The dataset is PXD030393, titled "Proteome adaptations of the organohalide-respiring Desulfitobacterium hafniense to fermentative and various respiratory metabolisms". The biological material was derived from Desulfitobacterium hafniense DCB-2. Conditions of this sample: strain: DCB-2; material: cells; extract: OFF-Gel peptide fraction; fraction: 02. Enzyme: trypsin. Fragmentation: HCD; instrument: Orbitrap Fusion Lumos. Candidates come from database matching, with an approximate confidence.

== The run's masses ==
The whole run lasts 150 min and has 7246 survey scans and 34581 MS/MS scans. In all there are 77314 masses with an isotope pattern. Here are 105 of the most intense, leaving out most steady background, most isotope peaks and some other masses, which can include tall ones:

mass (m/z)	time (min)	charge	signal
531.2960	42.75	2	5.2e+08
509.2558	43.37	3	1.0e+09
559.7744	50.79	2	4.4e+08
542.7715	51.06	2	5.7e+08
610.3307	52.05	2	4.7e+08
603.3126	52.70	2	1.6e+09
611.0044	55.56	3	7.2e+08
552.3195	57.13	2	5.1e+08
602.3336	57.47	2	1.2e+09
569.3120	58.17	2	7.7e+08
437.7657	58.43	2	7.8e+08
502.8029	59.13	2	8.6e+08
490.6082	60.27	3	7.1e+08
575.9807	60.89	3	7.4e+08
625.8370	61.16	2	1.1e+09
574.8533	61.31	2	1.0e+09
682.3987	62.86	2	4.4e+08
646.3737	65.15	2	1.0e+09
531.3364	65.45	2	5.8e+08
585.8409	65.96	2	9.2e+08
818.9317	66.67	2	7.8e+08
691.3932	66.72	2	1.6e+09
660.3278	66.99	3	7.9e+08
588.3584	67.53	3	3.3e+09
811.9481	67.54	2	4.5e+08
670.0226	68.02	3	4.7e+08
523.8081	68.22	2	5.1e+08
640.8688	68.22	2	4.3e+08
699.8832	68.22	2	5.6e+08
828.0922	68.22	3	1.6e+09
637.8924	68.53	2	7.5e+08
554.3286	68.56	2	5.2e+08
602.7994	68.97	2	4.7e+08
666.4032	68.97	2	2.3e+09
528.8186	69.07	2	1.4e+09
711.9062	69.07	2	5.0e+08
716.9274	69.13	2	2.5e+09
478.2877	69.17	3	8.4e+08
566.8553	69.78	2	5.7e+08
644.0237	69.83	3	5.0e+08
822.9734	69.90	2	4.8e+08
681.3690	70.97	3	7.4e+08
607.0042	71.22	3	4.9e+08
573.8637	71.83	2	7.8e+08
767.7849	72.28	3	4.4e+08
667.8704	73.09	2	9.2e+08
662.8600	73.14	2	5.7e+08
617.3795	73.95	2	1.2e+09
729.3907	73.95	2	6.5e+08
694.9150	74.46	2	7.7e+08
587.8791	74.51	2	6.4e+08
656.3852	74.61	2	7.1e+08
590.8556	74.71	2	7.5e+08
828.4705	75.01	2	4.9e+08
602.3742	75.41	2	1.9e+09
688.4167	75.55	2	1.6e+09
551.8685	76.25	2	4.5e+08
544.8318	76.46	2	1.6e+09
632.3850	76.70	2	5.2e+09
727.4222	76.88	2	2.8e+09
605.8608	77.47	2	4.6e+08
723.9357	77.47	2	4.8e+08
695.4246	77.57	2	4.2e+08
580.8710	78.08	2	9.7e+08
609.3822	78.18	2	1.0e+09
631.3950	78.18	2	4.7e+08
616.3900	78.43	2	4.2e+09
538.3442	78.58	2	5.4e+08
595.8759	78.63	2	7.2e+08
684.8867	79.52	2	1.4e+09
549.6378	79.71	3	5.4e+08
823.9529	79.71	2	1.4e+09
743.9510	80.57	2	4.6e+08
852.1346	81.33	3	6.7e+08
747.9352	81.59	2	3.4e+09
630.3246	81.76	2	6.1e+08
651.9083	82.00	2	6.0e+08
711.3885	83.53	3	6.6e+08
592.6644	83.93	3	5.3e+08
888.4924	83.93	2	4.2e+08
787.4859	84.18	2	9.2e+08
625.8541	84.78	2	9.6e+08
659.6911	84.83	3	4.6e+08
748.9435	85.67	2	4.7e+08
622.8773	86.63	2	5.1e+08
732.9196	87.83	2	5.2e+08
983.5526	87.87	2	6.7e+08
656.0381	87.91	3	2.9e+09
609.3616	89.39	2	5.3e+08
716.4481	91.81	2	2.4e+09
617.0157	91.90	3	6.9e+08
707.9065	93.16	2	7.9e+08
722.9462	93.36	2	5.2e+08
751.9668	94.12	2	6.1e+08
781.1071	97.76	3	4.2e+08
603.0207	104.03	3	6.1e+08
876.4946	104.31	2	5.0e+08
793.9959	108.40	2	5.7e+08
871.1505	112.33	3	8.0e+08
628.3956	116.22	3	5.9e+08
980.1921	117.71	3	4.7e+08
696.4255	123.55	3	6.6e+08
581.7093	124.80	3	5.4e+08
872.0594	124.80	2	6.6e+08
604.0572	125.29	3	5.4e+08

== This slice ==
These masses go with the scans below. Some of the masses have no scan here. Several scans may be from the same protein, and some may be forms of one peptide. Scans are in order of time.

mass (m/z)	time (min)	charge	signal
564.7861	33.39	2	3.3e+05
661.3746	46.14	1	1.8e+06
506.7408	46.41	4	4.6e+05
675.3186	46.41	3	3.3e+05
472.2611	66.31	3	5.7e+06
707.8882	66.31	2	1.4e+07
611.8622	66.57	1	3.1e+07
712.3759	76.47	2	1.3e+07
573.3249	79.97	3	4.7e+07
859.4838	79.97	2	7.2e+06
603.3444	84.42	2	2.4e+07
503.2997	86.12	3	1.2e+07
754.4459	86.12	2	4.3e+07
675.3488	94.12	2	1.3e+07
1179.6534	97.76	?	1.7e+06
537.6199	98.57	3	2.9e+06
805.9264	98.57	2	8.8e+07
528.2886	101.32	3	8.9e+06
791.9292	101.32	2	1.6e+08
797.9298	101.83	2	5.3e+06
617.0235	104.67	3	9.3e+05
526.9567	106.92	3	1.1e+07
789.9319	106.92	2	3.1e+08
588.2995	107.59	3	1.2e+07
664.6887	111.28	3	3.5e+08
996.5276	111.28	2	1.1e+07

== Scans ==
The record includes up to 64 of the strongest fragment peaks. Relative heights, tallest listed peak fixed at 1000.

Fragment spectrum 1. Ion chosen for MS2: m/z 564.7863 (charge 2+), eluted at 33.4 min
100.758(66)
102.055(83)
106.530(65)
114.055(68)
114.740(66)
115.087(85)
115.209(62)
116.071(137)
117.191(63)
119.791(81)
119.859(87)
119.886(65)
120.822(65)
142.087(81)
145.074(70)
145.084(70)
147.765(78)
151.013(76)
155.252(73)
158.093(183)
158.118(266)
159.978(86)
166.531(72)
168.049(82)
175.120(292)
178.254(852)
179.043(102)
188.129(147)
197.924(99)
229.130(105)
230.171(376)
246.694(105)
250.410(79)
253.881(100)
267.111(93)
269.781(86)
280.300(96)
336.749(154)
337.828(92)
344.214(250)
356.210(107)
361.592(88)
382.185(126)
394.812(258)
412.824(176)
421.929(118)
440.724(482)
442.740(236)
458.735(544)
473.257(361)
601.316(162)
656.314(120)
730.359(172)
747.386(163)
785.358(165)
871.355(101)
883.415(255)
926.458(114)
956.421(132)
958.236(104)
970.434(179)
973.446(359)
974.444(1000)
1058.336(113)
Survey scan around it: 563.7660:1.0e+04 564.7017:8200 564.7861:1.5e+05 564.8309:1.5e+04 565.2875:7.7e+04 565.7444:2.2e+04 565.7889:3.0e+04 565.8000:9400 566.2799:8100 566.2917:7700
Identified fragments: 175.120 [y(1) +R], 656.314 [y(5)], 785.358 [y(6) +E], 344.214 [b(1) +[TMT6plex]-N], 473.257 [b(2) +E], 601.316 [b(3) +Q], 730.359 [b(4) +E], 883.415 [b(5) +H[Oxidation]], 158.093 [y(1)-NH3], 229.130 [y(2)-NH3], 382.185 [y(3)-NH3], 102.055 [immonium E], 230.171 [tag ion]
Best hit: [TMT6plex]-NEQEH[Oxidation]AR
Assignment confidence: 90%
Lower-ranked matches: -

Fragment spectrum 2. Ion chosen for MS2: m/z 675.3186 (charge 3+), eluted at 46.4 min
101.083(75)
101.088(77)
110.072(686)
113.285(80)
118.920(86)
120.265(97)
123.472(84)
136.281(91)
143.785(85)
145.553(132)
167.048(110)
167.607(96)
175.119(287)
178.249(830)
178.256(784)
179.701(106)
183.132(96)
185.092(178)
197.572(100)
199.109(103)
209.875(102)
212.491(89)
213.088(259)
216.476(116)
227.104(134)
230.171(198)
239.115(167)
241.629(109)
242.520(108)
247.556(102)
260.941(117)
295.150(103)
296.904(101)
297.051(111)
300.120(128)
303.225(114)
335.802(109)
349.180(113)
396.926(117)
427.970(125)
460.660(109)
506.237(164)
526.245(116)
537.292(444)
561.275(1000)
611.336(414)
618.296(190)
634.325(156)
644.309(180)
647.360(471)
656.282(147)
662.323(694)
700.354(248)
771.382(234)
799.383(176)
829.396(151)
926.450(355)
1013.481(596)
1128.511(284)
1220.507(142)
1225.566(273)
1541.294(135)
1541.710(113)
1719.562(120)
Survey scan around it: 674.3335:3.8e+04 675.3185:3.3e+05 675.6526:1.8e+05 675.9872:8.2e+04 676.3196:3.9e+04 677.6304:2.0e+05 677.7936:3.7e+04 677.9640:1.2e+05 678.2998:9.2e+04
Identified fragments: 175.119 [y(1) +R], 537.292 [y(4) +PQH], 700.354 [y(5) +Y], 829.396 [y(6) +E], 926.450 [y(7) +P], 1013.481 [y(8) +S], 1128.511 [y(9) +D], 1225.566 [y(10) +P], 561.275 [b(3) +[TMT6plex]-TDD], 662.323 [b(4) +T], 799.383 [b(5) +H], 506.237 [b(7)++ +PD], 295.150 [y(2)-NH3], 644.309 [b(4)-H2O], 303.225 [a(1)], 634.325 [a(4)], 771.382 [a(5)], 185.092 [internal SP], 199.109 [internal PE-CO], 213.088 [internal PD], 227.104 [internal PE], 239.115 [internal TH], 300.120 [internal PDS], 526.245 [internal YPQH], 110.072 [immonium H], 230.171 [tag ion]
Best hit: [TMT6plex]-TDDTHPDSPEYPQHR
Assignment confidence: 99%
Lower-ranked matches: -

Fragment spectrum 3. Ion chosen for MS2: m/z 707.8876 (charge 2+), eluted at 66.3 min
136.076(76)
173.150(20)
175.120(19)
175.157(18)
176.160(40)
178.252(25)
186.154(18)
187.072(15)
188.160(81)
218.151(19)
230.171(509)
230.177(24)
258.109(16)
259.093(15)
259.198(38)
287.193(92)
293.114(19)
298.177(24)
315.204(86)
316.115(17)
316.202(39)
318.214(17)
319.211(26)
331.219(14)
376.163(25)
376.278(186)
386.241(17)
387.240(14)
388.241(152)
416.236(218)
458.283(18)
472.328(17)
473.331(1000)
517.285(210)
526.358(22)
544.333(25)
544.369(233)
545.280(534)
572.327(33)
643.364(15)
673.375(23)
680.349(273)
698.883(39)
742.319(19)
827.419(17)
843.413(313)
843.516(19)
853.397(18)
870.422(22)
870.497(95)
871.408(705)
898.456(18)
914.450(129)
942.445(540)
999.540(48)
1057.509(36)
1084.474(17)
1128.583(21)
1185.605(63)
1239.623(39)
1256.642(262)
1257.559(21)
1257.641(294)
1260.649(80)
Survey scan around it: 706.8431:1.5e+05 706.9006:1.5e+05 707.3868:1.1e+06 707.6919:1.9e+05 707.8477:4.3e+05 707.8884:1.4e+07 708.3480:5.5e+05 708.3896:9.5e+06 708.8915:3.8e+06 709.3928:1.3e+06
Identified fragments: 376.278 [y(1) +K[TMT6plex]], 473.331 [y(2) +P], 544.369 [y(3) +A], 870.497 [y(5) +YY], 999.540 [y(6) +E], 1128.583 [y(7) +E], 287.193 [b(1) +[TMT6plex]-G], 416.236 [b(2) +E], 545.280 [b(3) +E], 871.408 [b(5) +YY], 942.445 [b(6) +A], 526.358 [y(3)-H2O], 853.397 [b(5)-H2O], 259.198 [a(1)], 388.241 [a(2)], 517.285 [a(3)], 843.413 [a(5)], 914.450 [a(6)], 698.883 [precursor-H2O++], 259.093 [internal EE], 293.114 [internal EY], 136.076 [immonium Y], 230.171 [tag ion]
Best hit: [TMT6plex]-GEEYYAPK[TMT6plex]
Assignment confidence: 99%
Lower-ranked matches: -

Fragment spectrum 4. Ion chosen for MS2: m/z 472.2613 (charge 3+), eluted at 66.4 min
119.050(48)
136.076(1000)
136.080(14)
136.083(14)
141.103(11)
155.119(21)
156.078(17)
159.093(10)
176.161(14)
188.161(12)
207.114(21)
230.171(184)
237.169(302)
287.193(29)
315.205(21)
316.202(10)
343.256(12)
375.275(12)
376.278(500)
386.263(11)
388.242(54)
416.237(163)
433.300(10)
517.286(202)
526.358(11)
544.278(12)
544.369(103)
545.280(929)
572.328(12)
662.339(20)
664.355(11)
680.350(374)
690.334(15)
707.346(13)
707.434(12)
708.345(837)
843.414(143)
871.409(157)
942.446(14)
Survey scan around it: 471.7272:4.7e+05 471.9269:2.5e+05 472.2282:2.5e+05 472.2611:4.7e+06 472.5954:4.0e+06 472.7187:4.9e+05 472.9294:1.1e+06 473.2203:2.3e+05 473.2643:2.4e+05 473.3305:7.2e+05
The same neutral mass as scan 3, in a different charge state and at about the same time. The peaks in common include that scan's b(1), b(2), b(3), b(5), b(6), y(1) and y(3).
Identified fragments: 376.278 [y(1) +K[TMT6plex]], 237.169 [y(2)++ +P], 544.369 [y(3) +A], 707.434 [y(4) +Y], 287.193 [b(1) +[TMT6plex]-G], 416.237 [b(2) +E], 545.280 [b(3) +E], 708.345 [b(4) +Y], 871.409 [b(5) +Y], 942.446 [b(6) +A], 526.358 [y(3)-H2O], 690.334 [b(4)-H2O], 388.242 [a(2)], 517.286 [a(3)], 680.350 [a(4)], 843.414 [a(5)], 136.076 [immonium Y], 230.171 [tag ion]
Best hit: [TMT6plex]-GEEYYAPK[TMT6plex]
Assignment confidence: 99%
Lower-ranked matches: -

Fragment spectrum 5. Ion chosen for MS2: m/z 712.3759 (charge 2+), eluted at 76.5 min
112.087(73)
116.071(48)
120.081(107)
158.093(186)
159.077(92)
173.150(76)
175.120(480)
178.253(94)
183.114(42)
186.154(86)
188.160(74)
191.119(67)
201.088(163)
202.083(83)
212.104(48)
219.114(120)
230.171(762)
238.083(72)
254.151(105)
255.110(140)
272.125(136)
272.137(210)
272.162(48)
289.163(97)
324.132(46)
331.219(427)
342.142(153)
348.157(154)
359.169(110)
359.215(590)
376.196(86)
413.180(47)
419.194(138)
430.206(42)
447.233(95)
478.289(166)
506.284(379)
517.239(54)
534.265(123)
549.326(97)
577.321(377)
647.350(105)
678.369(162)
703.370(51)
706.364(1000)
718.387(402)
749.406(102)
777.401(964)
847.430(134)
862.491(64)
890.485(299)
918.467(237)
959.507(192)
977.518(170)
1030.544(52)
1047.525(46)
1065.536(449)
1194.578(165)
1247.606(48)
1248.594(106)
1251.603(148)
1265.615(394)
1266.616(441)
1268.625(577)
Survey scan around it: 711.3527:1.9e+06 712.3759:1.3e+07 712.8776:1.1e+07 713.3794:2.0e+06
Identified fragments: 175.120 [y(1) +R], 289.163 [y(2) +N], 376.196 [y(3) +S], 447.233 [y(4) +A], 534.265 [y(5) +S], 647.350 [y(6) +L], 718.387 [y(7) +A], 847.430 [y(8) +E], 918.467 [y(9) +A], 1065.536 [y(10) +F], 359.215 [b(1) +[TMT6plex]-Q[Deamidated]], 506.284 [b(2) +F], 577.321 [b(3) +A], 706.364 [b(4) +E], 777.401 [b(5) +A], 890.485 [b(6) +L], 977.518 [b(7) +S], 158.093 [y(1)-NH3], 272.137 [y(2)-NH3], 359.169 [y(3)-NH3], 430.206 [y(4)-NH3], 517.239 [y(5)-NH3], 1047.525 [y(10)-H2O], 959.507 [b(7)-H2O], 1030.544 [b(8)-H2O], 331.219 [a(1)], 478.289 [a(2)], 549.326 [a(3)], 678.369 [a(4)], 749.406 [a(5)], 862.491 [a(6)], 703.370 [precursor-H2O++], 159.077 [internal SA], 191.119 [internal FA-CO], 201.088 [internal AE], 202.083 [internal SN], 219.114 [internal FA], 254.151 [internal ALS-H2O], 272.125 [internal AEA], 272.162 [internal ALS], 348.157 [internal FAE], 419.194 [internal FAEA], 112.087 [immonium R-NH3], 120.081 [immonium F], 230.171 [tag ion]
Best hit: [TMT6plex]-Q[Deamidated]FAEALSASNR
Assignment confidence: 99%
Lower-ranked matches: -

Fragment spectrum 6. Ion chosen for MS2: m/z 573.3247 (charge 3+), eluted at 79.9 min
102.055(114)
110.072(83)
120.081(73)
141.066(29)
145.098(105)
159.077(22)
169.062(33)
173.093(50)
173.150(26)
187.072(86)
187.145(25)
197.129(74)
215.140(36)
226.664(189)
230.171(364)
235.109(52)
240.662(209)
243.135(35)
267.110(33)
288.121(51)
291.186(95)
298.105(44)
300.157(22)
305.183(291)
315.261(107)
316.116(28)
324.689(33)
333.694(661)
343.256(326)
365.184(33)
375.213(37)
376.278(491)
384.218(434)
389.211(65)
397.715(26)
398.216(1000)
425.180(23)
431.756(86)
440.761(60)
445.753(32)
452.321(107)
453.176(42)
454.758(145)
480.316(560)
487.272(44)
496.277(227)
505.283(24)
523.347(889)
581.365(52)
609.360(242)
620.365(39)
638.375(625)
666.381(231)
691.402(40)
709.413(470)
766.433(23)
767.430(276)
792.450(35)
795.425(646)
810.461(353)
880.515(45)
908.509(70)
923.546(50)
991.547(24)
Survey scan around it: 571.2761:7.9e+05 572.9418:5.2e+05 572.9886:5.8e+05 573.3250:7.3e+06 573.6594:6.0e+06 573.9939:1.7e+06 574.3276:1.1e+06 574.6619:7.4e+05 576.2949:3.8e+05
Identified fragments: 376.278 [y(1) +K[TMT6plex]], 523.347 [y(2) +F], 638.375 [y(3) +D], 709.413 [y(4) +A], 810.461 [y(5) +T], 923.546 [y(6) +L], 343.256 [b(1) +[TMT6plex]-L], 480.316 [b(2) +H], 240.662 [b(2)++], 609.360 [b(3) +E], 305.183 [b(3)++], 666.381 [b(4) +G], 333.694 [b(4)++], 795.425 [b(5) +E], 398.216 [b(5)++], 908.509 [b(6) +L], 454.758 [b(6)++], 505.283 [b(7)++ +T], 620.365 [y(3)-H2O], 691.402 [y(4)-H2O], 792.450 [y(5)-H2O], 324.689 [b(4)-H2O++], 389.211 [b(5)-H2O++], 445.753 [b(6)-H2O++], 991.547 [b(7)-H2O], 496.277 [b(7)-H2O++], 315.261 [a(1)], 452.321 [a(2)], 581.365 [a(3)], 767.430 [a(5)], 880.515 [a(6)], 145.098 [internal TA-CO], 159.077 [internal EG-CO], 169.062 [internal EG-H2O], 173.093 [internal TA], 187.072 [internal EG], 187.145 [internal LT-CO], 197.129 [internal LT-H2O], 215.140 [internal LT], 243.135 [internal EL], 267.110 [internal HE], 288.121 [internal TAD], 298.105 [internal EGE-H2O], 300.157 [internal GEL], 316.116 [internal EGE], 453.176 [internal HEGE], 102.055 [immonium E], 110.072 [immonium H], 120.081 [immonium F], 230.171 [tag ion]
Best hit: [TMT6plex]-LHEGELTADFK[TMT6plex]
Assignment confidence: 99%
Lower-ranked matches: -

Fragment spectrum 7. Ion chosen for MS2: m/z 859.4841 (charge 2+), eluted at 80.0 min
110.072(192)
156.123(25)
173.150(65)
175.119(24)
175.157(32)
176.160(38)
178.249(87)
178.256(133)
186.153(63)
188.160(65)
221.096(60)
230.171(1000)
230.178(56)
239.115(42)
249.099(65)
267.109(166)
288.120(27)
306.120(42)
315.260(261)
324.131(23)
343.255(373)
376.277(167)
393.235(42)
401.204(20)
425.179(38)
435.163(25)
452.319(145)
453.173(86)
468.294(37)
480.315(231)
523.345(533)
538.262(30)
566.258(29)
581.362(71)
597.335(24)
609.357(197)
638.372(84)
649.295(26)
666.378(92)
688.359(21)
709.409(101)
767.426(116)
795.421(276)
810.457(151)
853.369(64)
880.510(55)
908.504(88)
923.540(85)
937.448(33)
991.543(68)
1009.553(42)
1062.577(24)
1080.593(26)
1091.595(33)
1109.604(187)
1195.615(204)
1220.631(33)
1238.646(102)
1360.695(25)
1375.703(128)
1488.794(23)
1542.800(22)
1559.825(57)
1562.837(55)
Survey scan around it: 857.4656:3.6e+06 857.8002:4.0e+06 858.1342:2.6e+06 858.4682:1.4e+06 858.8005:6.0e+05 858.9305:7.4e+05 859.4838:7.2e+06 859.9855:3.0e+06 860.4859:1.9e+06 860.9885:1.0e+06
Same neutral mass as scan 6, in a different charge state and at about the same time. Recurring here: scan 6's b(5), b(6), y(1), y(2), y(3), y(4), y(5) and y(6).
Identified fragments: 376.277 [y(1) +K[TMT6plex]], 523.345 [y(2) +F], 638.372 [y(3) +D], 709.409 [y(4) +A], 810.457 [y(5) +T], 923.540 [y(6) +L], 1109.604 [y(8) +GE], 1238.646 [y(9) +E], 1375.703 [y(10) +H], 688.359 [y(10)++], 343.255 [b(1) +[TMT6plex]-L], 480.315 [b(2) +H], 609.357 [b(3) +E], 666.378 [b(4) +G], 795.421 [b(5) +E], 908.504 [b(6) +L], 1009.553 [b(7) +T], 1080.593 [b(8) +A], 1195.615 [b(9) +D], 1091.595 [y(8)-H2O], 1220.631 [y(9)-H2O], 991.543 [b(7)-H2O], 1062.577 [b(8)-H2O], 315.260 [a(1)], 452.319 [a(2)], 581.362 [a(3)], 767.426 [a(5)], 880.510 [a(6)], 239.115 [internal HE-CO], 249.099 [internal HE-H2O], 267.109 [internal HE], 288.120 [internal TAD], 306.120 [internal HEG-H2O], 324.131 [internal HEG], 401.204 [internal GELT], 453.173 [internal HEGE], 110.072 [immonium H], 230.171 [tag ion]
Best hit: [TMT6plex]-LHEGELTADFK[TMT6plex]
Assignment confidence: 99%
Lower-ranked matches: -

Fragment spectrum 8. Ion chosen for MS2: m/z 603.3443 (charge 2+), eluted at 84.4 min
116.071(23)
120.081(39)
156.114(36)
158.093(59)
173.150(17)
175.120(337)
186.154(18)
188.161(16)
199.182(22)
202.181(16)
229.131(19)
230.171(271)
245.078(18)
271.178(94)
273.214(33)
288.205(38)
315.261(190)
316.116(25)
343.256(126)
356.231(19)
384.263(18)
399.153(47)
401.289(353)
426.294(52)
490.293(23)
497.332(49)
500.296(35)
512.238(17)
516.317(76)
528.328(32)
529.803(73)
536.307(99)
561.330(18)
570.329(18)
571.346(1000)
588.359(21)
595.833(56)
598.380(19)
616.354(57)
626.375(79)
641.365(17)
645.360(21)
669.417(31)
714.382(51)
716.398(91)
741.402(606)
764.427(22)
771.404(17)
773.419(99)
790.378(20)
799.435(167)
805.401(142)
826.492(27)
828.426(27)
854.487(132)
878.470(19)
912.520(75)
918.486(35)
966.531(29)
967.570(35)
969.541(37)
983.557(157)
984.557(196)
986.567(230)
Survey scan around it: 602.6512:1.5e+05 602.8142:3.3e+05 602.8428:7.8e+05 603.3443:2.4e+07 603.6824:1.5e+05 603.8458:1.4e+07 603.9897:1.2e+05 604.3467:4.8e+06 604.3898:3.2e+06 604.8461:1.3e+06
Identified fragments: 175.120 [y(1) +R], 288.205 [y(2) +L], 401.289 [y(3) +I], 516.317 [y(4) +D], 645.360 [y(5) +E], 716.398 [y(6) +A], 343.256 [b(1) +[TMT6plex]-L], 490.293 [b(2) +M[Oxidation]], 561.330 [b(3) +A], 805.401 [b(5) +ED], 918.486 [b(6) +I], 158.093 [y(1)-NH3], 271.178 [y(2)-NH3], 384.263 [y(3)-NH3], 799.435 [y(7)-CH4SO], 426.294 [b(2)-CH4SO], 497.332 [b(3)-CH4SO], 626.375 [b(4)-CH4SO], 741.402 [b(5)-CH4SO], 854.487 [b(6)-CH4SO], 967.570 [b(7)-CH4SO], 315.261 [a(1)], 571.346 [precursor-CH4SO++], 316.116 [internal AED], 230.171 [tag ion]
Best hit: [TMT6plex]-LM[Oxidation]AEDILR
Assignment confidence: 99%
Lower-ranked matches: -

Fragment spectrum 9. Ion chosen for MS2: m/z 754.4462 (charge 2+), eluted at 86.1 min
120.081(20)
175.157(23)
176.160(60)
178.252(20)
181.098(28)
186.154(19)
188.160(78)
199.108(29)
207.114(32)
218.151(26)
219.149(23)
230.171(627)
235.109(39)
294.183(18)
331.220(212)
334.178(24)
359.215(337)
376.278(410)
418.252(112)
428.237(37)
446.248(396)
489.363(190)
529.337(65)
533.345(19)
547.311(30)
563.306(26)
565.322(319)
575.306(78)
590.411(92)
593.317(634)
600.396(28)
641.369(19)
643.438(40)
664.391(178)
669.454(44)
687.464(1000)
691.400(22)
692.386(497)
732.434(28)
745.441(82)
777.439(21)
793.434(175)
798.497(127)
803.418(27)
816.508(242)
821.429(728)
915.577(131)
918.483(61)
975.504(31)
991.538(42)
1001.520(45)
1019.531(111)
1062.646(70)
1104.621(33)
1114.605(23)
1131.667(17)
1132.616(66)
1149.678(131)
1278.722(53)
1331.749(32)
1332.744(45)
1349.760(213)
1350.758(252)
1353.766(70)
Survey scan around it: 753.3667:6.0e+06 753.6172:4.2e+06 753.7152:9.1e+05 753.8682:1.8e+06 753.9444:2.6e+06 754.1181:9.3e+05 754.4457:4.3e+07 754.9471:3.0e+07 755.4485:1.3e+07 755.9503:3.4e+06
Identified fragments: 376.278 [y(1) +K[TMT6plex]], 489.363 [y(2) +L], 590.411 [y(3) +T], 687.464 [y(4) +P], 816.508 [y(5) +E], 915.577 [y(6) +V], 1062.646 [y(7) +F], 1149.678 [y(8) +S], 359.215 [b(1) +[TMT6plex]-E], 446.248 [b(2) +S], 593.317 [b(3) +F], 692.386 [b(4) +V], 821.429 [b(5) +E], 918.483 [b(6) +P], 1019.531 [b(7) +T], 1132.616 [b(8) +L], 669.454 [y(4)-H2O], 798.497 [y(5)-H2O], 1131.667 [y(8)-H2O], 428.237 [b(2)-H2O], 575.306 [b(3)-H2O], 803.418 [b(5)-H2O], 1001.520 [b(7)-H2O], 1114.605 [b(8)-H2O], 331.220 [a(1)], 418.252 [a(2)], 565.322 [a(3)], 664.391 [a(4)], 793.434 [a(5)], 991.538 [a(7)], 1104.621 [a(8)], 745.441 [precursor-H2O++], 181.098 [internal PT-H2O], 199.108 [internal PT], 207.114 [internal SF-CO], 235.109 [internal SF], 334.178 [internal SFV], 120.081 [immonium F], 230.171 [tag ion]
Best hit: [TMT6plex]-ESFVEPTLK[TMT6plex]
Assignment confidence: 99%
Lower-ranked matches: -

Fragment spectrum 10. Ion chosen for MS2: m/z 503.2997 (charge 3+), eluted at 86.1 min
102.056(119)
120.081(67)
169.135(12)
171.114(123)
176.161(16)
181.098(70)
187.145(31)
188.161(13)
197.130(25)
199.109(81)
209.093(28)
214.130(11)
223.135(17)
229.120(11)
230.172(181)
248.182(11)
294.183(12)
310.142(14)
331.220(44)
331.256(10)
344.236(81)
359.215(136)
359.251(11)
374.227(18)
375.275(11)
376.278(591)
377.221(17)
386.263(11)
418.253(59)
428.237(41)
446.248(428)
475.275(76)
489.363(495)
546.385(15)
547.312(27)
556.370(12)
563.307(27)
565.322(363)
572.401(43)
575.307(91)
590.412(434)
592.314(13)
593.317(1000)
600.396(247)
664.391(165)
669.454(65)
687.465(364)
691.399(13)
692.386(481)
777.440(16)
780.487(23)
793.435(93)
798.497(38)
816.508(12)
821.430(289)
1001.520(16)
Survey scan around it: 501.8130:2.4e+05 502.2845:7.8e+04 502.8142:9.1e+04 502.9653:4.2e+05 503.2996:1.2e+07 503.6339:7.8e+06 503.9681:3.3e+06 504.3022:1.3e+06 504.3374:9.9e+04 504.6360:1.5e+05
Same neutral mass as scan 9, at another charge and at about the same time. The peaks in common include that scan's b(3), b(4), b(5), y(1), y(2), y(3), y(4) and y(5).
Identified fragments: 376.278 [y(1) +K[TMT6plex]], 489.363 [y(2) +L], 590.412 [y(3) +T], 687.465 [y(4) +P], 344.236 [y(4)++], 816.508 [y(5) +E], 359.215 [b(1) +[TMT6plex]-E], 446.248 [b(2) +S], 593.317 [b(3) +F], 692.386 [b(4) +V], 821.430 [b(5) +E], 359.251 [y(1)-NH3], 572.401 [y(3)-H2O], 669.454 [y(4)-H2O], 798.497 [y(5)-H2O], 428.237 [b(2)-H2O], 575.307 [b(3)-H2O], 1001.520 [b(7)-H2O], 331.220 [a(1)], 418.253 [a(2)], 565.322 [a(3)], 664.391 [a(4)], 793.435 [a(5)], 171.114 [internal PT-CO], 181.098 [internal PT-H2O], 199.109 [internal PT], 229.120 [internal VE], 102.056 [immonium E], 120.081 [immonium F], 230.172 [tag ion]
Best hit: [TMT6plex]-ESFVEPTLK[TMT6plex]
Assignment confidence: 99%
Lower-ranked matches: -

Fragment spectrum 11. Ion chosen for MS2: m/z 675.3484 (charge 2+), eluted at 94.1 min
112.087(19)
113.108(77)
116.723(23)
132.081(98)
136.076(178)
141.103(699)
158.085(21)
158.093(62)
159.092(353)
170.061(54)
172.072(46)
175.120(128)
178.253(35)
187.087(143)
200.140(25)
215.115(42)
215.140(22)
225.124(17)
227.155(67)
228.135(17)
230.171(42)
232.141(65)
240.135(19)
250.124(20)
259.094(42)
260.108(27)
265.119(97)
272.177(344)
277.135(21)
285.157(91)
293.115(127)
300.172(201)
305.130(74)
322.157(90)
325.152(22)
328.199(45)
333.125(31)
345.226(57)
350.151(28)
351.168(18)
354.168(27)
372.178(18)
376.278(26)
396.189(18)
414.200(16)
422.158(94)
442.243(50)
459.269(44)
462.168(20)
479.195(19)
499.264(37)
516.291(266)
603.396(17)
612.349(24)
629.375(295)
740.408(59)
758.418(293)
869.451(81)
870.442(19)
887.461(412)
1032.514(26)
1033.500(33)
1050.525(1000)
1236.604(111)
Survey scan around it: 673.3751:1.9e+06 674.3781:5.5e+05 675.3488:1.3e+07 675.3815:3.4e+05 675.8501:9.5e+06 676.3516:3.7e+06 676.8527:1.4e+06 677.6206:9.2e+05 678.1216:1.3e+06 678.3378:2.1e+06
Identified fragments: 175.120 [y(1) +R], 232.141 [y(2) +G], 345.226 [y(3) +L], 459.269 [y(4) +N], 516.291 [y(5) +G], 629.375 [y(6) +L], 758.418 [y(7) +E], 887.461 [y(8) +E], 1050.525 [y(9) +Y], 1236.604 [y(10) +W], 300.172 [b(2) +IW], 158.093 [y(1)-NH3], 215.115 [y(2)-NH3], 328.199 [y(3)-NH3], 442.243 [y(4)-NH3], 499.264 [y(5)-NH3], 612.349 [y(6)-NH3], 740.408 [y(7)-H2O], 869.451 [y(8)-H2O], 870.442 [y(8)-NH3], 1032.514 [y(9)-H2O], 1033.500 [y(9)-NH3], 272.177 [a(2)], 172.072 [internal GN], 200.140 [internal NL-CO], 228.135 [internal NL], 259.094 [internal EE], 265.119 [internal YE-CO], 285.157 [internal LGN], 293.115 [internal YE], 322.157 [internal WY-CO], 350.151 [internal WY], 354.168 [internal EEL-H2O], 372.178 [internal EEL], 414.200 [internal ELGN], 422.158 [internal YEE], 479.195 [internal WYE], 112.087 [immonium R-NH3], 136.076 [immonium Y], 159.092 [immonium W]
Best hit: IWYEELGNLGR
Assignment confidence: 99%
Lower-ranked matches: -

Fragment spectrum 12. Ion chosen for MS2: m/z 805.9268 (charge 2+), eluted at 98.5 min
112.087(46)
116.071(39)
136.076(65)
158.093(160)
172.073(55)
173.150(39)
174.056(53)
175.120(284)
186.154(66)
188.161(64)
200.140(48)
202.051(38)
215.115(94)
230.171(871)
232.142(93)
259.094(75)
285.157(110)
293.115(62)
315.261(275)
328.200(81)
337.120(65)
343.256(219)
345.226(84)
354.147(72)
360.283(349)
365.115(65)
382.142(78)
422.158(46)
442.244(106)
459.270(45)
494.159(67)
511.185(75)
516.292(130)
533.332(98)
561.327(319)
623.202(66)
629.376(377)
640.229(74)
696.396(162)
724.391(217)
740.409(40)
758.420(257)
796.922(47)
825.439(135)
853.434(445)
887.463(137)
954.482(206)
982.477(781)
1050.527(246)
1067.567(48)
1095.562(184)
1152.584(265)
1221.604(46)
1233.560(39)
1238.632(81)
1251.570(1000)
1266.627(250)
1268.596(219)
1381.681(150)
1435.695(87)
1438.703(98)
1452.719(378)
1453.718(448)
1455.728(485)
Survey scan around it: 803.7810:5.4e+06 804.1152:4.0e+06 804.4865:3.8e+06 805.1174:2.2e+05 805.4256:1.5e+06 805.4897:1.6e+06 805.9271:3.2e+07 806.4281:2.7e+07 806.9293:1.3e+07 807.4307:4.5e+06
Compared with scan 11, the neutral mass is about 261.16 Da heavier. Recurring here: that scan's y(2), y(3), y(4), y(5), y(6), y(7), y(8) and y(9). Shifted by that mass: that scan's b(2) to 561.327.
Identified fragments: 175.120 [y(1) +R], 232.142 [y(2) +G], 345.226 [y(3) +L], 459.270 [y(4) +N], 516.292 [y(5) +G], 629.376 [y(6) +L], 758.420 [y(7) +E], 887.463 [y(8) +E], 1050.527 [y(9) +Y], 1268.596 [y(10) +W[Dioxidation]], 343.256 [b(1) +[TMT6plex]-I], 561.327 [b(2) +W[Dioxidation]], 724.391 [b(3) +Y], 853.434 [b(4) +E], 982.477 [b(5) +E], 1095.562 [b(6) +L], 1152.584 [b(7) +G], 1266.627 [b(8) +N], 158.093 [y(1)-NH3], 215.115 [y(2)-NH3], 328.200 [y(3)-NH3], 442.244 [y(4)-NH3], 740.409 [y(7)-H2O], 1251.570 [y(10)-NH3], 315.261 [a(1)], 533.332 [a(2)], 696.396 [a(3)], 825.439 [a(4)], 954.482 [a(5)], 1067.567 [a(6)], 1238.632 [a(8)], 796.922 [precursor-H2O++], 172.073 [internal GN], 259.094 [internal EE], 285.157 [internal LGN], 293.115 [internal YE], 354.147 [internal W[Dioxidation]Y-CO], 382.142 [internal W[Dioxidation]Y], 422.158 [internal YEE], 511.185 [internal W[Dioxidation]YE], 640.229 [internal W[Dioxidation]YEE], 112.087 [immonium R-NH3], 136.076 [immonium Y], 230.171 [tag ion]
Best hit: [TMT6plex]-IW[Dioxidation]YEELGNLGR
Assignment confidence: 90%
Lower-ranked matches: -

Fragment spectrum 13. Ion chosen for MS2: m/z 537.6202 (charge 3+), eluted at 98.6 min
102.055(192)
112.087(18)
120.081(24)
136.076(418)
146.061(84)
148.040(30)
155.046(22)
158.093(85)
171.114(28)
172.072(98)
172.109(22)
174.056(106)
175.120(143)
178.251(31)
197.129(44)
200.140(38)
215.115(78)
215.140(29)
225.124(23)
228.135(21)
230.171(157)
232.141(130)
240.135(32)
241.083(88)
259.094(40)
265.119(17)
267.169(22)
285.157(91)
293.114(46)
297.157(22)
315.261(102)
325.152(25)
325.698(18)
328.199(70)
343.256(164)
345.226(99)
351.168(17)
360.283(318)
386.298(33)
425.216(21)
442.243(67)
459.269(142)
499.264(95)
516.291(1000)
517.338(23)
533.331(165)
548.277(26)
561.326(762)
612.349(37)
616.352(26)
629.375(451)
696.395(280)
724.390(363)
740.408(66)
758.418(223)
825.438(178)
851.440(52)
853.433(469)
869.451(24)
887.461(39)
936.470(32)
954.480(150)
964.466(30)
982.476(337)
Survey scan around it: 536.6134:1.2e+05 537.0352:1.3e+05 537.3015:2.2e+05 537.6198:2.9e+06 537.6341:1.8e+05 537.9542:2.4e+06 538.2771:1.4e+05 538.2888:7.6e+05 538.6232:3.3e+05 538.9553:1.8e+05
Same neutral mass as scan 12, in a different charge state and at about the same time. The peaks in common include scan 12's y(1), y(2), y(3), y(4), y(5), y(6), y(7) and y(8).
Identified fragments: 175.120 [y(1) +R], 232.141 [y(2) +G], 345.226 [y(3) +L], 459.269 [y(4) +N], 516.291 [y(5) +G], 629.375 [y(6) +L], 758.418 [y(7) +E], 887.461 [y(8) +E], 343.256 [b(1) +[TMT6plex]-I], 561.326 [b(2) +W[Dioxidation]], 724.390 [b(3) +Y], 853.433 [b(4) +E], 982.476 [b(5) +E], 158.093 [y(1)-NH3], 215.115 [y(2)-NH3], 328.199 [y(3)-NH3], 442.243 [y(4)-NH3], 499.264 [y(5)-NH3], 612.349 [y(6)-NH3], 740.408 [y(7)-H2O], 869.451 [y(8)-H2O], 964.466 [b(5)-H2O], 315.261 [a(1)], 533.331 [a(2)], 696.395 [a(3)], 825.438 [a(4)], 954.480 [a(5)], 171.114 [internal LG], 172.072 [internal GN], 200.140 [internal NL-CO], 228.135 [internal NL], 241.083 [internal EE-H2O], 259.094 [internal EE], 265.119 [internal YE-CO], 285.157 [internal LGN], 293.114 [internal YE], 102.055 [immonium E], 112.087 [immonium R-NH3], 136.076 [immonium Y], 230.171 [tag ion]
Best hit: [TMT6plex]-IW[Dioxidation]YEELGNLGR
Assignment confidence: 90%
Lower-ranked matches: -

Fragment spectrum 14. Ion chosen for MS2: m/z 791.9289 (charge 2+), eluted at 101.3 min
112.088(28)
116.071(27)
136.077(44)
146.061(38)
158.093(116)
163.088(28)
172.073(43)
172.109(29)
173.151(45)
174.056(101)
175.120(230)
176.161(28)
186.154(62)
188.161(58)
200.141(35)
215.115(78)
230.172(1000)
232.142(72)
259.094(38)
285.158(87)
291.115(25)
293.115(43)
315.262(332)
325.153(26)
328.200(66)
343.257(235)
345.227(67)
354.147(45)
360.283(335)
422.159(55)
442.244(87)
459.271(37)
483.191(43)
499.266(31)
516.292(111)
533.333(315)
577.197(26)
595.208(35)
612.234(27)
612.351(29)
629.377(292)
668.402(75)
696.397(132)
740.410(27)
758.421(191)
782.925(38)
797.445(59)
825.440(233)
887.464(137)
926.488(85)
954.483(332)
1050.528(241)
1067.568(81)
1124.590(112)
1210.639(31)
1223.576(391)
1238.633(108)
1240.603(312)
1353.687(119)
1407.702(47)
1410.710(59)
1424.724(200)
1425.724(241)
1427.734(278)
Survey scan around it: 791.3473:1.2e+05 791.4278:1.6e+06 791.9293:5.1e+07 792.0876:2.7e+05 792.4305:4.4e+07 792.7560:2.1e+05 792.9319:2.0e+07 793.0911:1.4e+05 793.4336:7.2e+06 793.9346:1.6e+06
Relative to scan 11, this peptide measures about 233.16 Da heavier. Shared peaks include that scan's y(2), y(3), y(4), y(5), y(6), y(7), y(8) and y(9). Shifted by that mass: that scan's b(2) to 533.333.
Identified fragments: 175.120 [y(1) +R], 232.142 [y(2) +G], 345.227 [y(3) +L], 459.271 [y(4) +N], 516.292 [y(5) +G], 629.377 [y(6) +L], 758.421 [y(7) +E], 887.464 [y(8) +E], 1050.528 [y(9) +Y], 1240.603 [y(10) +W[Trp->Kynurenin]], 343.257 [b(1) +[TMT6plex]-I], 533.333 [b(2) +W[Trp->Kynurenin]], 696.397 [b(3) +Y], 825.440 [b(4) +E], 954.483 [b(5) +E], 1067.568 [b(6) +L], 1124.590 [b(7) +G], 1238.633 [b(8) +N], 158.093 [y(1)-NH3], 215.115 [y(2)-NH3], 328.200 [y(3)-NH3], 442.244 [y(4)-NH3], 499.266 [y(5)-NH3], 612.351 [y(6)-NH3], 740.410 [y(7)-H2O], 1223.576 [y(10)-NH3], 315.262 [a(1)], 668.402 [a(3)], 797.445 [a(4)], 926.488 [a(5)], 1210.639 [a(8)], 782.925 [precursor-H2O++], 172.073 [internal GN], 259.094 [internal EE], 285.158 [internal LGN], 293.115 [internal YE], 354.147 [internal W[Trp->Kynurenin]Y], 422.159 [internal YEE], 483.191 [internal W[Trp->Kynurenin]YE], 612.234 [internal W[Trp->Kynurenin]YEE], 112.088 [immonium R-NH3], 136.077 [immonium Y], 230.172 [tag ion]
Best hit: [TMT6plex]-IW[Trp->Kynurenin]YEELGNLGR
Assignment confidence: 90%
Lower-ranked matches: -

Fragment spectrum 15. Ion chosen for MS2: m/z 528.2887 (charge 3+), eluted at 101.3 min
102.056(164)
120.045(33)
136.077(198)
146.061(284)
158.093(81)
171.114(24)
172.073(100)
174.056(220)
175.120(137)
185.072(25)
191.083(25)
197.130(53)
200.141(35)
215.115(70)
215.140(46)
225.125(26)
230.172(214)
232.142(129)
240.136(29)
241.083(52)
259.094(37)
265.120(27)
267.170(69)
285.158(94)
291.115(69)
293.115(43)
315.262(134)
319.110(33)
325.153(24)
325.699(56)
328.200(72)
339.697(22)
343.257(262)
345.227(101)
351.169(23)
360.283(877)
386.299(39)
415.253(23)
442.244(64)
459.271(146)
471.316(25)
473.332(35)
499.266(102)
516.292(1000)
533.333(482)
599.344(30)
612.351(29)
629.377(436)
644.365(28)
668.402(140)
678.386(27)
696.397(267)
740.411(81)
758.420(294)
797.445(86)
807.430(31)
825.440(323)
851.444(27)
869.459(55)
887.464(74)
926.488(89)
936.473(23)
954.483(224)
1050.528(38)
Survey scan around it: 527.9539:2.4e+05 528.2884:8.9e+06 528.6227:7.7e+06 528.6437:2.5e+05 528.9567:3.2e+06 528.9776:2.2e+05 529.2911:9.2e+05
The same neutral mass as scan 14, at another charge and at about the same time. Recurring here: scan 14's y(2), y(3), y(4), y(5), y(6), y(7), y(8) and y(9).
Identified fragments: 175.120 [y(1) +R], 232.142 [y(2) +G], 345.227 [y(3) +L], 459.271 [y(4) +N], 516.292 [y(5) +G], 629.377 [y(6) +L], 758.420 [y(7) +E], 887.464 [y(8) +E], 1050.528 [y(9) +Y], 343.257 [b(1) +[TMT6plex]-I], 533.333 [b(2) +W[Trp->Kynurenin]], 696.397 [b(3) +Y], 825.440 [b(4) +E], 954.483 [b(5) +E], 158.093 [y(1)-NH3], 215.115 [y(2)-NH3], 328.200 [y(3)-NH3], 442.244 [y(4)-NH3], 499.266 [y(5)-NH3], 612.351 [y(6)-NH3], 740.411 [y(7)-H2O], 869.459 [y(8)-H2O], 678.386 [b(3)-H2O], 807.430 [b(4)-H2O], 936.473 [b(5)-H2O], 315.262 [a(1)], 668.402 [a(3)], 797.445 [a(4)], 926.488 [a(5)], 171.114 [internal LG], 172.073 [internal GN], 241.083 [internal EE-H2O], 259.094 [internal EE], 265.120 [internal YE-CO], 285.158 [internal LGN], 293.115 [internal YE], 102.056 [immonium E], 136.077 [immonium Y], 230.172 [tag ion]
Best hit: [TMT6plex]-IW[Trp->Kynurenin]YEELGNLGR
Assignment confidence: 90%
Lower-ranked matches: -

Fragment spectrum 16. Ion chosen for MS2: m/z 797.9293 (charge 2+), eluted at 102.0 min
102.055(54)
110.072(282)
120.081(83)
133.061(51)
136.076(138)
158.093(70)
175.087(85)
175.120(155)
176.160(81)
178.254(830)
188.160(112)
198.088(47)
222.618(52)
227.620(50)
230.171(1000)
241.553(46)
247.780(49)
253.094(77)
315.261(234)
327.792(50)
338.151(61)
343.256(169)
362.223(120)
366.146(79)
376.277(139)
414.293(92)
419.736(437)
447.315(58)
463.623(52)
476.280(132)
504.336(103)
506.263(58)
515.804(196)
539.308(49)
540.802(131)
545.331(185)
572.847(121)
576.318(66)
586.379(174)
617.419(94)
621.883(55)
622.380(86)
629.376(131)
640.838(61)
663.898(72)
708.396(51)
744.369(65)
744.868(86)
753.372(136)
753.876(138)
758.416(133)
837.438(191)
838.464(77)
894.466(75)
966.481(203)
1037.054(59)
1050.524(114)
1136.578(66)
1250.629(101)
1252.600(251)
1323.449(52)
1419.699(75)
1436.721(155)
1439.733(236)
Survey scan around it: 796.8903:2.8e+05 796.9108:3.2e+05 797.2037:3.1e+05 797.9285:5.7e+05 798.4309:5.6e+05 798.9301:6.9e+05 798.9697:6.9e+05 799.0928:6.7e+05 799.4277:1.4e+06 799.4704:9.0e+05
Compared with scan 11, the neutral mass is about 245.16 Da heavier. Shared peaks include that scan's y(1), y(6), y(7) and y(9). Shifted by that mass: that scan's b(2) to 545.331.
Identified fragments: 175.120 [y(1) +R], 629.376 [y(6)], 758.416 [y(7) +E], 1050.524 [y(9) +YE], 1252.600 [y(10) +W[Oxidation]], 343.256 [b(1) +[TMT6plex]-I], 545.331 [b(2) +W[Oxidation]], 708.396 [b(3) +Y], 837.438 [b(4) +E], 966.481 [b(5) +E], 1136.578 [b(7) +LG], 1250.629 [b(8) +N], 158.093 [y(1)-NH3], 315.261 [a(1)], 102.055 [immonium E], 136.076 [immonium Y], 230.171 [tag ion]
Best hit: [TMT6plex]-IW[Oxidation]YEELGNLGR
Assignment confidence: 90%
Lower-ranked matches: -

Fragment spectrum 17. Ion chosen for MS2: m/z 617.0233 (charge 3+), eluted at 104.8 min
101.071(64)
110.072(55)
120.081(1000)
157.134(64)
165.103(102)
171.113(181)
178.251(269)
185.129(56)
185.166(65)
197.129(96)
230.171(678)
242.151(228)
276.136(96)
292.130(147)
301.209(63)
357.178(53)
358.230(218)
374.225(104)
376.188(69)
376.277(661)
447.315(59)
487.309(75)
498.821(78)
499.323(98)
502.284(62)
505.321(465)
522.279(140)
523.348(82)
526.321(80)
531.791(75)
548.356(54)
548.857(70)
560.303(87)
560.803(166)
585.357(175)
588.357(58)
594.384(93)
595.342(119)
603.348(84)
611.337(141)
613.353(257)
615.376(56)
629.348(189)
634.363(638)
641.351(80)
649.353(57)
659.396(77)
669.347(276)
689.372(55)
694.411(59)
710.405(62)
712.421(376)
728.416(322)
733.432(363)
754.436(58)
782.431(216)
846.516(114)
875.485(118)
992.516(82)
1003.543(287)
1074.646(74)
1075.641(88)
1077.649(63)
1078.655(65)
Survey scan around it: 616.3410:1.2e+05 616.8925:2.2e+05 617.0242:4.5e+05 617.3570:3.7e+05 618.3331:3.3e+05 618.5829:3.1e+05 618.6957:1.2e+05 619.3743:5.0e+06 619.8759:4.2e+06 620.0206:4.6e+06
Identified fragments: 376.277 [y(1) +K[TMT6plex]], 505.321 [y(2) +E], 634.363 [y(3) +E], 733.432 [y(4) +V], 846.516 [y(5) +L], 358.230 [b(1) +[TMT6plex]-Q], 629.348 [b(4) +P[Oxidation]AS], 728.416 [b(5) +V], 875.485 [b(6) +F], 1003.543 [b(7) +Q], 487.309 [y(2)-H2O], 710.405 [b(5)-H2O], 242.151 [internal QL], 276.136 [internal FQ], 101.071 [immonium Q], 120.081 [immonium F], 230.171 [tag ion]
Best hit: [TMT6plex]-QP[Oxidation]ASVFQLVEEK[TMT6plex]
Assignment confidence: 35%
Lower-ranked matches: other (prob. 65%)

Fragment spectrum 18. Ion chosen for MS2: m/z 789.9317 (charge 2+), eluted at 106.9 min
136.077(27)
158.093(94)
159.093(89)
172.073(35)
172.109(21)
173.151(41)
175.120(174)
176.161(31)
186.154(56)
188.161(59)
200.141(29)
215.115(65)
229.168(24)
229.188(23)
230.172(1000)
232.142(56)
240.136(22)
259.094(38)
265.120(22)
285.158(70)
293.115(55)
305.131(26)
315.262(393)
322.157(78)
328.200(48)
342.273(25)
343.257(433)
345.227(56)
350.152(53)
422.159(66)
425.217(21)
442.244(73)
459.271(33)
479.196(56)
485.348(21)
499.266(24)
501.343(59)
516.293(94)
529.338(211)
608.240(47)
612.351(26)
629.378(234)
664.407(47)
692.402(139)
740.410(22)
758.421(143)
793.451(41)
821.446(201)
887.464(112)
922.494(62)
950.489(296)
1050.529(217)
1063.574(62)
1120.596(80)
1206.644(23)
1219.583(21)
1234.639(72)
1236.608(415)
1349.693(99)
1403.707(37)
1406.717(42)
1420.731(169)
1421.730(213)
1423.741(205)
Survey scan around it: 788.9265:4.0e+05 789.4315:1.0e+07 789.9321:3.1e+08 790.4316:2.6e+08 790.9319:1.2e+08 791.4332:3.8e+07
Compared with scan 11, the neutral mass is about 229.17 Da heavier. Recurring here: that scan's y(3), y(4), y(5), y(6), y(7), y(8), y(9) and y(10). Moved by the same mass: that scan's b(2) to 529.338.
Identified fragments: 175.120 [y(1) +R], 232.142 [y(2) +G], 345.227 [y(3) +L], 459.271 [y(4) +N], 516.293 [y(5) +G], 629.378 [y(6) +L], 758.421 [y(7) +E], 887.464 [y(8) +E], 1050.529 [y(9) +Y], 1236.608 [y(10) +W], 343.257 [b(1) +[TMT6plex]-I], 529.338 [b(2) +W], 692.402 [b(3) +Y], 821.446 [b(4) +E], 950.489 [b(5) +E], 1063.574 [b(6) +L], 1120.596 [b(7) +G], 1234.639 [b(8) +N], 158.093 [y(1)-NH3], 215.115 [y(2)-NH3], 328.200 [y(3)-NH3], 442.244 [y(4)-NH3], 499.266 [y(5)-NH3], 612.351 [y(6)-NH3], 740.410 [y(7)-H2O], 1219.583 [y(10)-NH3], 315.262 [a(1)], 501.343 [a(2)], 664.407 [a(3)], 793.451 [a(4)], 922.494 [a(5)], 1206.644 [a(8)], 172.073 [internal GN], 259.094 [internal EE], 265.120 [internal YE-CO], 285.158 [internal LGN], 293.115 [internal YE], 322.157 [internal WY-CO], 350.152 [internal WY], 422.159 [internal YEE], 479.196 [internal WYE], 608.240 [internal WYEE], 136.077 [immonium Y], 159.093 [immonium W], 230.172 [tag ion]
Best hit: [TMT6plex]-IWYEELGNLGR
Assignment confidence: 99%
Lower-ranked matches: -

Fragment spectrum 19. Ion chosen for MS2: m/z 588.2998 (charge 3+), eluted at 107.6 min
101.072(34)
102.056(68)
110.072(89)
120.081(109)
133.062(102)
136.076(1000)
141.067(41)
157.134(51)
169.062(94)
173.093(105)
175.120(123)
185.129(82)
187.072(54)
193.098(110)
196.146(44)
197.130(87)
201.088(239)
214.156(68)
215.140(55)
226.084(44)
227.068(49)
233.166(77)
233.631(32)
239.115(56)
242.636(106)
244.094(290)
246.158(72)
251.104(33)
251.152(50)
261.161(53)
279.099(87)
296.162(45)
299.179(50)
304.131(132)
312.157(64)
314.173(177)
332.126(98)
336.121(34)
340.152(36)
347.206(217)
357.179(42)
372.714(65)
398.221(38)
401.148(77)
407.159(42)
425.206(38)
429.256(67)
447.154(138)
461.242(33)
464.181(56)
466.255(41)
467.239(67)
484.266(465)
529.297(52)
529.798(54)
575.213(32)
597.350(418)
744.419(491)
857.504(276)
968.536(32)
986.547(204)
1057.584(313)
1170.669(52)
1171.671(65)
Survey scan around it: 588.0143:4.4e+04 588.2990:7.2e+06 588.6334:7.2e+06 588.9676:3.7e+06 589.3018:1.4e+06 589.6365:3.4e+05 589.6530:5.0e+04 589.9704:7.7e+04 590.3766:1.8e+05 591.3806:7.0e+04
Identified fragments: 175.120 [y(1) +R], 246.158 [y(2) +A], 347.206 [y(3) +T], 484.266 [y(4) +H], 242.636 [y(4)++], 597.350 [y(5) +L], 299.179 [y(5)++], 744.419 [y(6) +F], 372.714 [y(6)++], 857.504 [y(7) +L], 429.256 [y(7)++], 986.547 [y(8) +E], 1057.584 [y(9) +A], 529.297 [y(9)++], 1170.669 [y(10) +I], 187.072 [b(2) +EG], 466.255 [y(4)-H2O], 467.239 [y(4)-NH3], 233.631 [y(4)-H2O++], 968.536 [y(8)-H2O], 169.062 [b(2)-H2O], 332.126 [b(3)-H2O], 447.154 [b(4)-H2O], 575.213 [b(5)-H2O], 102.056 [a(1)], 157.134 [internal IA-CO], 173.093 [internal TA], 185.129 [internal IA], 201.088 [internal AE], 233.166 [internal LF-CO], 239.115 [internal HT], 244.094 [internal DQ], 251.104 [internal YD-CO], 251.152 [internal LH], 261.161 [internal LF], 279.099 [internal YD], 296.162 [internal IAE-H2O], 314.173 [internal IAE], 336.121 [internal GYD], 357.179 [internal DQI], 398.221 [internal FLH], 407.159 [internal YDQ], 461.242 [internal AELF], 464.181 [internal GYDQ], 101.072 [immonium Q], 110.072 [immonium H], 120.081 [immonium F], 136.076 [immonium Y], 529.798 [y(9)++ 13C], 1171.671 [y(10) 13C]
Best hit: EGYDQIAELFLHTAR
Assignment confidence: 99%
Lower-ranked matches: -

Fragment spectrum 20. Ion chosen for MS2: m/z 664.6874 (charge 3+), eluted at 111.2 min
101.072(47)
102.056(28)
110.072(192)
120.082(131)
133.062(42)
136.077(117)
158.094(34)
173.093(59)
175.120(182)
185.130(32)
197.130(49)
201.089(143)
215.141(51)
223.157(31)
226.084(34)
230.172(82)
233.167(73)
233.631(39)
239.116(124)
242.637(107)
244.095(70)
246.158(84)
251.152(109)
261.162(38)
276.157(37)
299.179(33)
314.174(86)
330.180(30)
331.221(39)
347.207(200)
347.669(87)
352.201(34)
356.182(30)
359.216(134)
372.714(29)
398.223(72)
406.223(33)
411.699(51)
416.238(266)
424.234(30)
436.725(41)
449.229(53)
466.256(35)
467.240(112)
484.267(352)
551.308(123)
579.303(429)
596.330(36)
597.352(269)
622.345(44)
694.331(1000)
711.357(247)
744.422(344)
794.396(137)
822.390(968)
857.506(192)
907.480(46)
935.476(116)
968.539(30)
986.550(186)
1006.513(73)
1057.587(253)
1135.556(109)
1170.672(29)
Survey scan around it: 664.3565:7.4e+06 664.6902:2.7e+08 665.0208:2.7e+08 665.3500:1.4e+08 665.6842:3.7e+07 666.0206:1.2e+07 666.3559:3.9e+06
Against scan 19, the neutral mass is about 229.16 Da heavier. Shared peaks include that scan's y(5), y(5)++, y(6), y(6)++, y(7), y(8), y(9) and y(10). Moved by the same mass: that scan's b(2) to 416.238.
Identified fragments: 175.120 [y(1) +R], 246.158 [y(2) +A], 347.207 [y(3) +T], 484.267 [y(4) +H], 242.637 [y(4)++], 597.352 [y(5) +L], 299.179 [y(5)++], 744.422 [y(6) +F], 372.714 [y(6)++], 857.506 [y(7) +L], 986.550 [y(8) +E], 1057.587 [y(9) +A], 1170.672 [y(10) +I], 359.216 [b(1) +[TMT6plex]-E], 416.238 [b(2) +G], 579.303 [b(3) +Y], 694.331 [b(4) +D], 822.390 [b(5) +Q], 935.476 [b(6) +I], 1006.513 [b(7) +A], 1135.556 [b(8) +E], 158.094 [y(1)-NH3], 330.180 [y(3)-NH3], 466.256 [y(4)-H2O], 467.240 [y(4)-NH3], 233.631 [y(4)-H2O++], 968.539 [y(8)-H2O], 398.223 [b(2)-H2O], 331.221 [a(1)], 551.308 [a(3)], 794.396 [a(5)], 907.480 [a(6)], 173.093 [internal TA], 185.130 [internal IA], 201.089 [internal AE], 223.157 [internal LH-CO], 233.167 [internal LF-CO], 239.116 [internal HT], 244.095 [internal DQ], 251.152 [internal LH], 261.162 [internal LF], 314.174 [internal IAE], 352.201 [internal LHT], 101.072 [immonium Q], 102.056 [immonium E], 110.072 [immonium H], 120.082 [immonium F], 136.077 [immonium Y], 230.172 [tag ion]
Best hit: [TMT6plex]-EGYDQIAELFLHTAR
Assignment confidence: 99%
Lower-ranked matches: -

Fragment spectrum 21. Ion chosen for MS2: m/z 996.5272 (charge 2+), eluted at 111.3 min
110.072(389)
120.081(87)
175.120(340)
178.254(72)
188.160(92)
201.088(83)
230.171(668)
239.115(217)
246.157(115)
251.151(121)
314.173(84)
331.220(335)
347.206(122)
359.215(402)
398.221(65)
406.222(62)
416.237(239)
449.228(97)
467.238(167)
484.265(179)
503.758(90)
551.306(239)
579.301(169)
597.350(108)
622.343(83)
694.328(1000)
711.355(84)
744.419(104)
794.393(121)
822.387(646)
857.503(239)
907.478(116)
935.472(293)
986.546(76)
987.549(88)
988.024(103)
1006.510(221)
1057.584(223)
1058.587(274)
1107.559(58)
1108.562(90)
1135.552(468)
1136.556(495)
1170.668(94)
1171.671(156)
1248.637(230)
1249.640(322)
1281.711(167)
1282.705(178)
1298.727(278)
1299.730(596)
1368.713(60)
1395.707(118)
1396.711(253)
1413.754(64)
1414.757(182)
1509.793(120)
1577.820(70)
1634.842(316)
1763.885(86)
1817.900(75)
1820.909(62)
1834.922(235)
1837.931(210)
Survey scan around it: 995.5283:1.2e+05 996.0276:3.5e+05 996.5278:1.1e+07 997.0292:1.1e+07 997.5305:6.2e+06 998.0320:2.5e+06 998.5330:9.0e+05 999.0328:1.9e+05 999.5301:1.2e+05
The same neutral mass as scan 20, in a different charge state and at about the same time. The peaks in common include that scan's y(3), y(4), y(5), y(6), y(7), y(8), y(9) and y(10).
Identified fragments: 175.120 [y(1) +R], 246.157 [y(2) +A], 347.206 [y(3) +T], 484.265 [y(4) +H], 597.350 [y(5) +L], 744.419 [y(6) +F], 857.503 [y(7) +L], 986.546 [y(8) +E], 1057.584 [y(9) +A], 1170.668 [y(10) +I], 1298.727 [y(11) +Q], 1413.754 [y(12) +D], 359.215 [b(1) +[TMT6plex]-E], 416.237 [b(2) +G], 579.301 [b(3) +Y], 694.328 [b(4) +D], 822.387 [b(5) +Q], 935.472 [b(6) +I], 1006.510 [b(7) +A], 1135.552 [b(8) +E], 1248.637 [b(9) +L], 1395.707 [b(10) +F], 467.238 [y(4)-NH3], 1281.711 [y(11)-NH3], 331.220 [a(1)], 551.306 [a(3)], 794.393 [a(5)], 907.478 [a(6)], 1107.559 [a(8)], 201.088 [internal AE], 239.115 [internal HT], 251.151 [internal LH], 314.173 [internal IAE], 398.221 [internal FLH], 110.072 [immonium H], 120.081 [immonium F], 230.171 [tag ion], 987.549 [y(8) 13C], 1058.587 [y(9) 13C], 1136.556 [b(8) 13C], 1249.640 [b(9) 13C], 1282.705 [y(11)-NH3 13C]
Best hit: [TMT6plex]-EGYDQIAELFLHTAR
Assignment confidence: 99%
Lower-ranked matches: -

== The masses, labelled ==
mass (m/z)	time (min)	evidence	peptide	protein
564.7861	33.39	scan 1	[TMT6plex]-NEQEH[Oxidation]AR	Rubrerythrin (B8FSQ7)
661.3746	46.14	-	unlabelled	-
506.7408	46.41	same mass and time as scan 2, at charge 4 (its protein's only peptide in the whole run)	[TMT6plex]-TDDTHPDSPEYPQHR	Molybdopterin oxidoreductase (B8FXT6) (rests on one peptide)
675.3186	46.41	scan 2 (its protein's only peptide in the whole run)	[TMT6plex]-TDDTHPDSPEYPQHR	Molybdopterin oxidoreductase (B8FXT6) (rests on one peptide)
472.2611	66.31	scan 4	[TMT6plex]-GEEYYAPK[TMT6plex]	FAD-dependent protein C-terminal domain-containing protein (B8G0Z9)
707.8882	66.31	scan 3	[TMT6plex]-GEEYYAPK[TMT6plex]	FAD-dependent protein C-terminal domain-containing protein (B8G0Z9)
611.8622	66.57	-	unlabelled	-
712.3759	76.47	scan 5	[TMT6plex]-Q[Deamidated]FAEALSASNR	Rubrerythrin (B8FSQ7)
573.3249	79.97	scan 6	[TMT6plex]-LHEGELTADFK[TMT6plex]	Rubrerythrin (B8FSQ7)
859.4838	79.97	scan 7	[TMT6plex]-LHEGELTADFK[TMT6plex]	Rubrerythrin (B8FSQ7)
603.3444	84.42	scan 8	[TMT6plex]-LM[Oxidation]AEDILR	Rubrerythrin (B8FSQ7)
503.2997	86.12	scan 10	[TMT6plex]-ESFVEPTLK[TMT6plex]	FAD-dependent protein C-terminal domain-containing protein (B8G0Z9)
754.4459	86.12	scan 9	[TMT6plex]-ESFVEPTLK[TMT6plex]	FAD-dependent protein C-terminal domain-containing protein (B8G0Z9)
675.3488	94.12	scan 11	IWYEELGNLGR	Rubrerythrin (B8FSQ7)
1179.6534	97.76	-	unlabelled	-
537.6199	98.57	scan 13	[TMT6plex]-IW[Dioxidation]YEELGNLGR	Rubrerythrin (B8FSQ7)
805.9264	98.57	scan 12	[TMT6plex]-IW[Dioxidation]YEELGNLGR	Rubrerythrin (B8FSQ7)
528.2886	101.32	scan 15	[TMT6plex]-IW[Trp->Kynurenin]YEELGNLGR	Rubrerythrin (B8FSQ7)
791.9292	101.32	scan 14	[TMT6plex]-IW[Trp->Kynurenin]YEELGNLGR	Rubrerythrin (B8FSQ7)
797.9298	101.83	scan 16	[TMT6plex]-IW[Oxidation]YEELGNLGR	Rubrerythrin (B8FSQ7)
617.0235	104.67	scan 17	[TMT6plex]-QP[Oxidation]ASVFQLVEEK[TMT6plex] (only a guess)	Rubrerythrin (B8FSQ7), if the peptide is right
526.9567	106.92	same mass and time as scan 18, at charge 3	[TMT6plex]-IWYEELGNLGR	Rubrerythrin (B8FSQ7)
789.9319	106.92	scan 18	[TMT6plex]-IWYEELGNLGR	Rubrerythrin (B8FSQ7)
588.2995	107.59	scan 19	EGYDQIAELFLHTAR	Rubrerythrin (B8FSQ7)
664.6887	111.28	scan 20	[TMT6plex]-EGYDQIAELFLHTAR	Rubrerythrin (B8FSQ7)
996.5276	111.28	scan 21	[TMT6plex]-EGYDQIAELFLHTAR	Rubrerythrin (B8FSQ7)

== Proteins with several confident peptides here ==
- Scans 1, 5, 6, 7, 8, 11, 12, 13, 14, 15, 16, 18, 19, 20 and 21: 6 peptides of Rubrerythrin (Dhaf_2235, B8FSQ7). These scans cover residues 102-120, 184-194 and 251-283 of its 392 residues. Scan 17 may belong here too.
- Scans 3, 4, 9 and 10: 2 peptides of FAD-dependent protein C-terminal domain-containing protein (Dhaf_1155, B8G0Z9). These scans cover residues 207-214 and 372-380 of its 477 residues.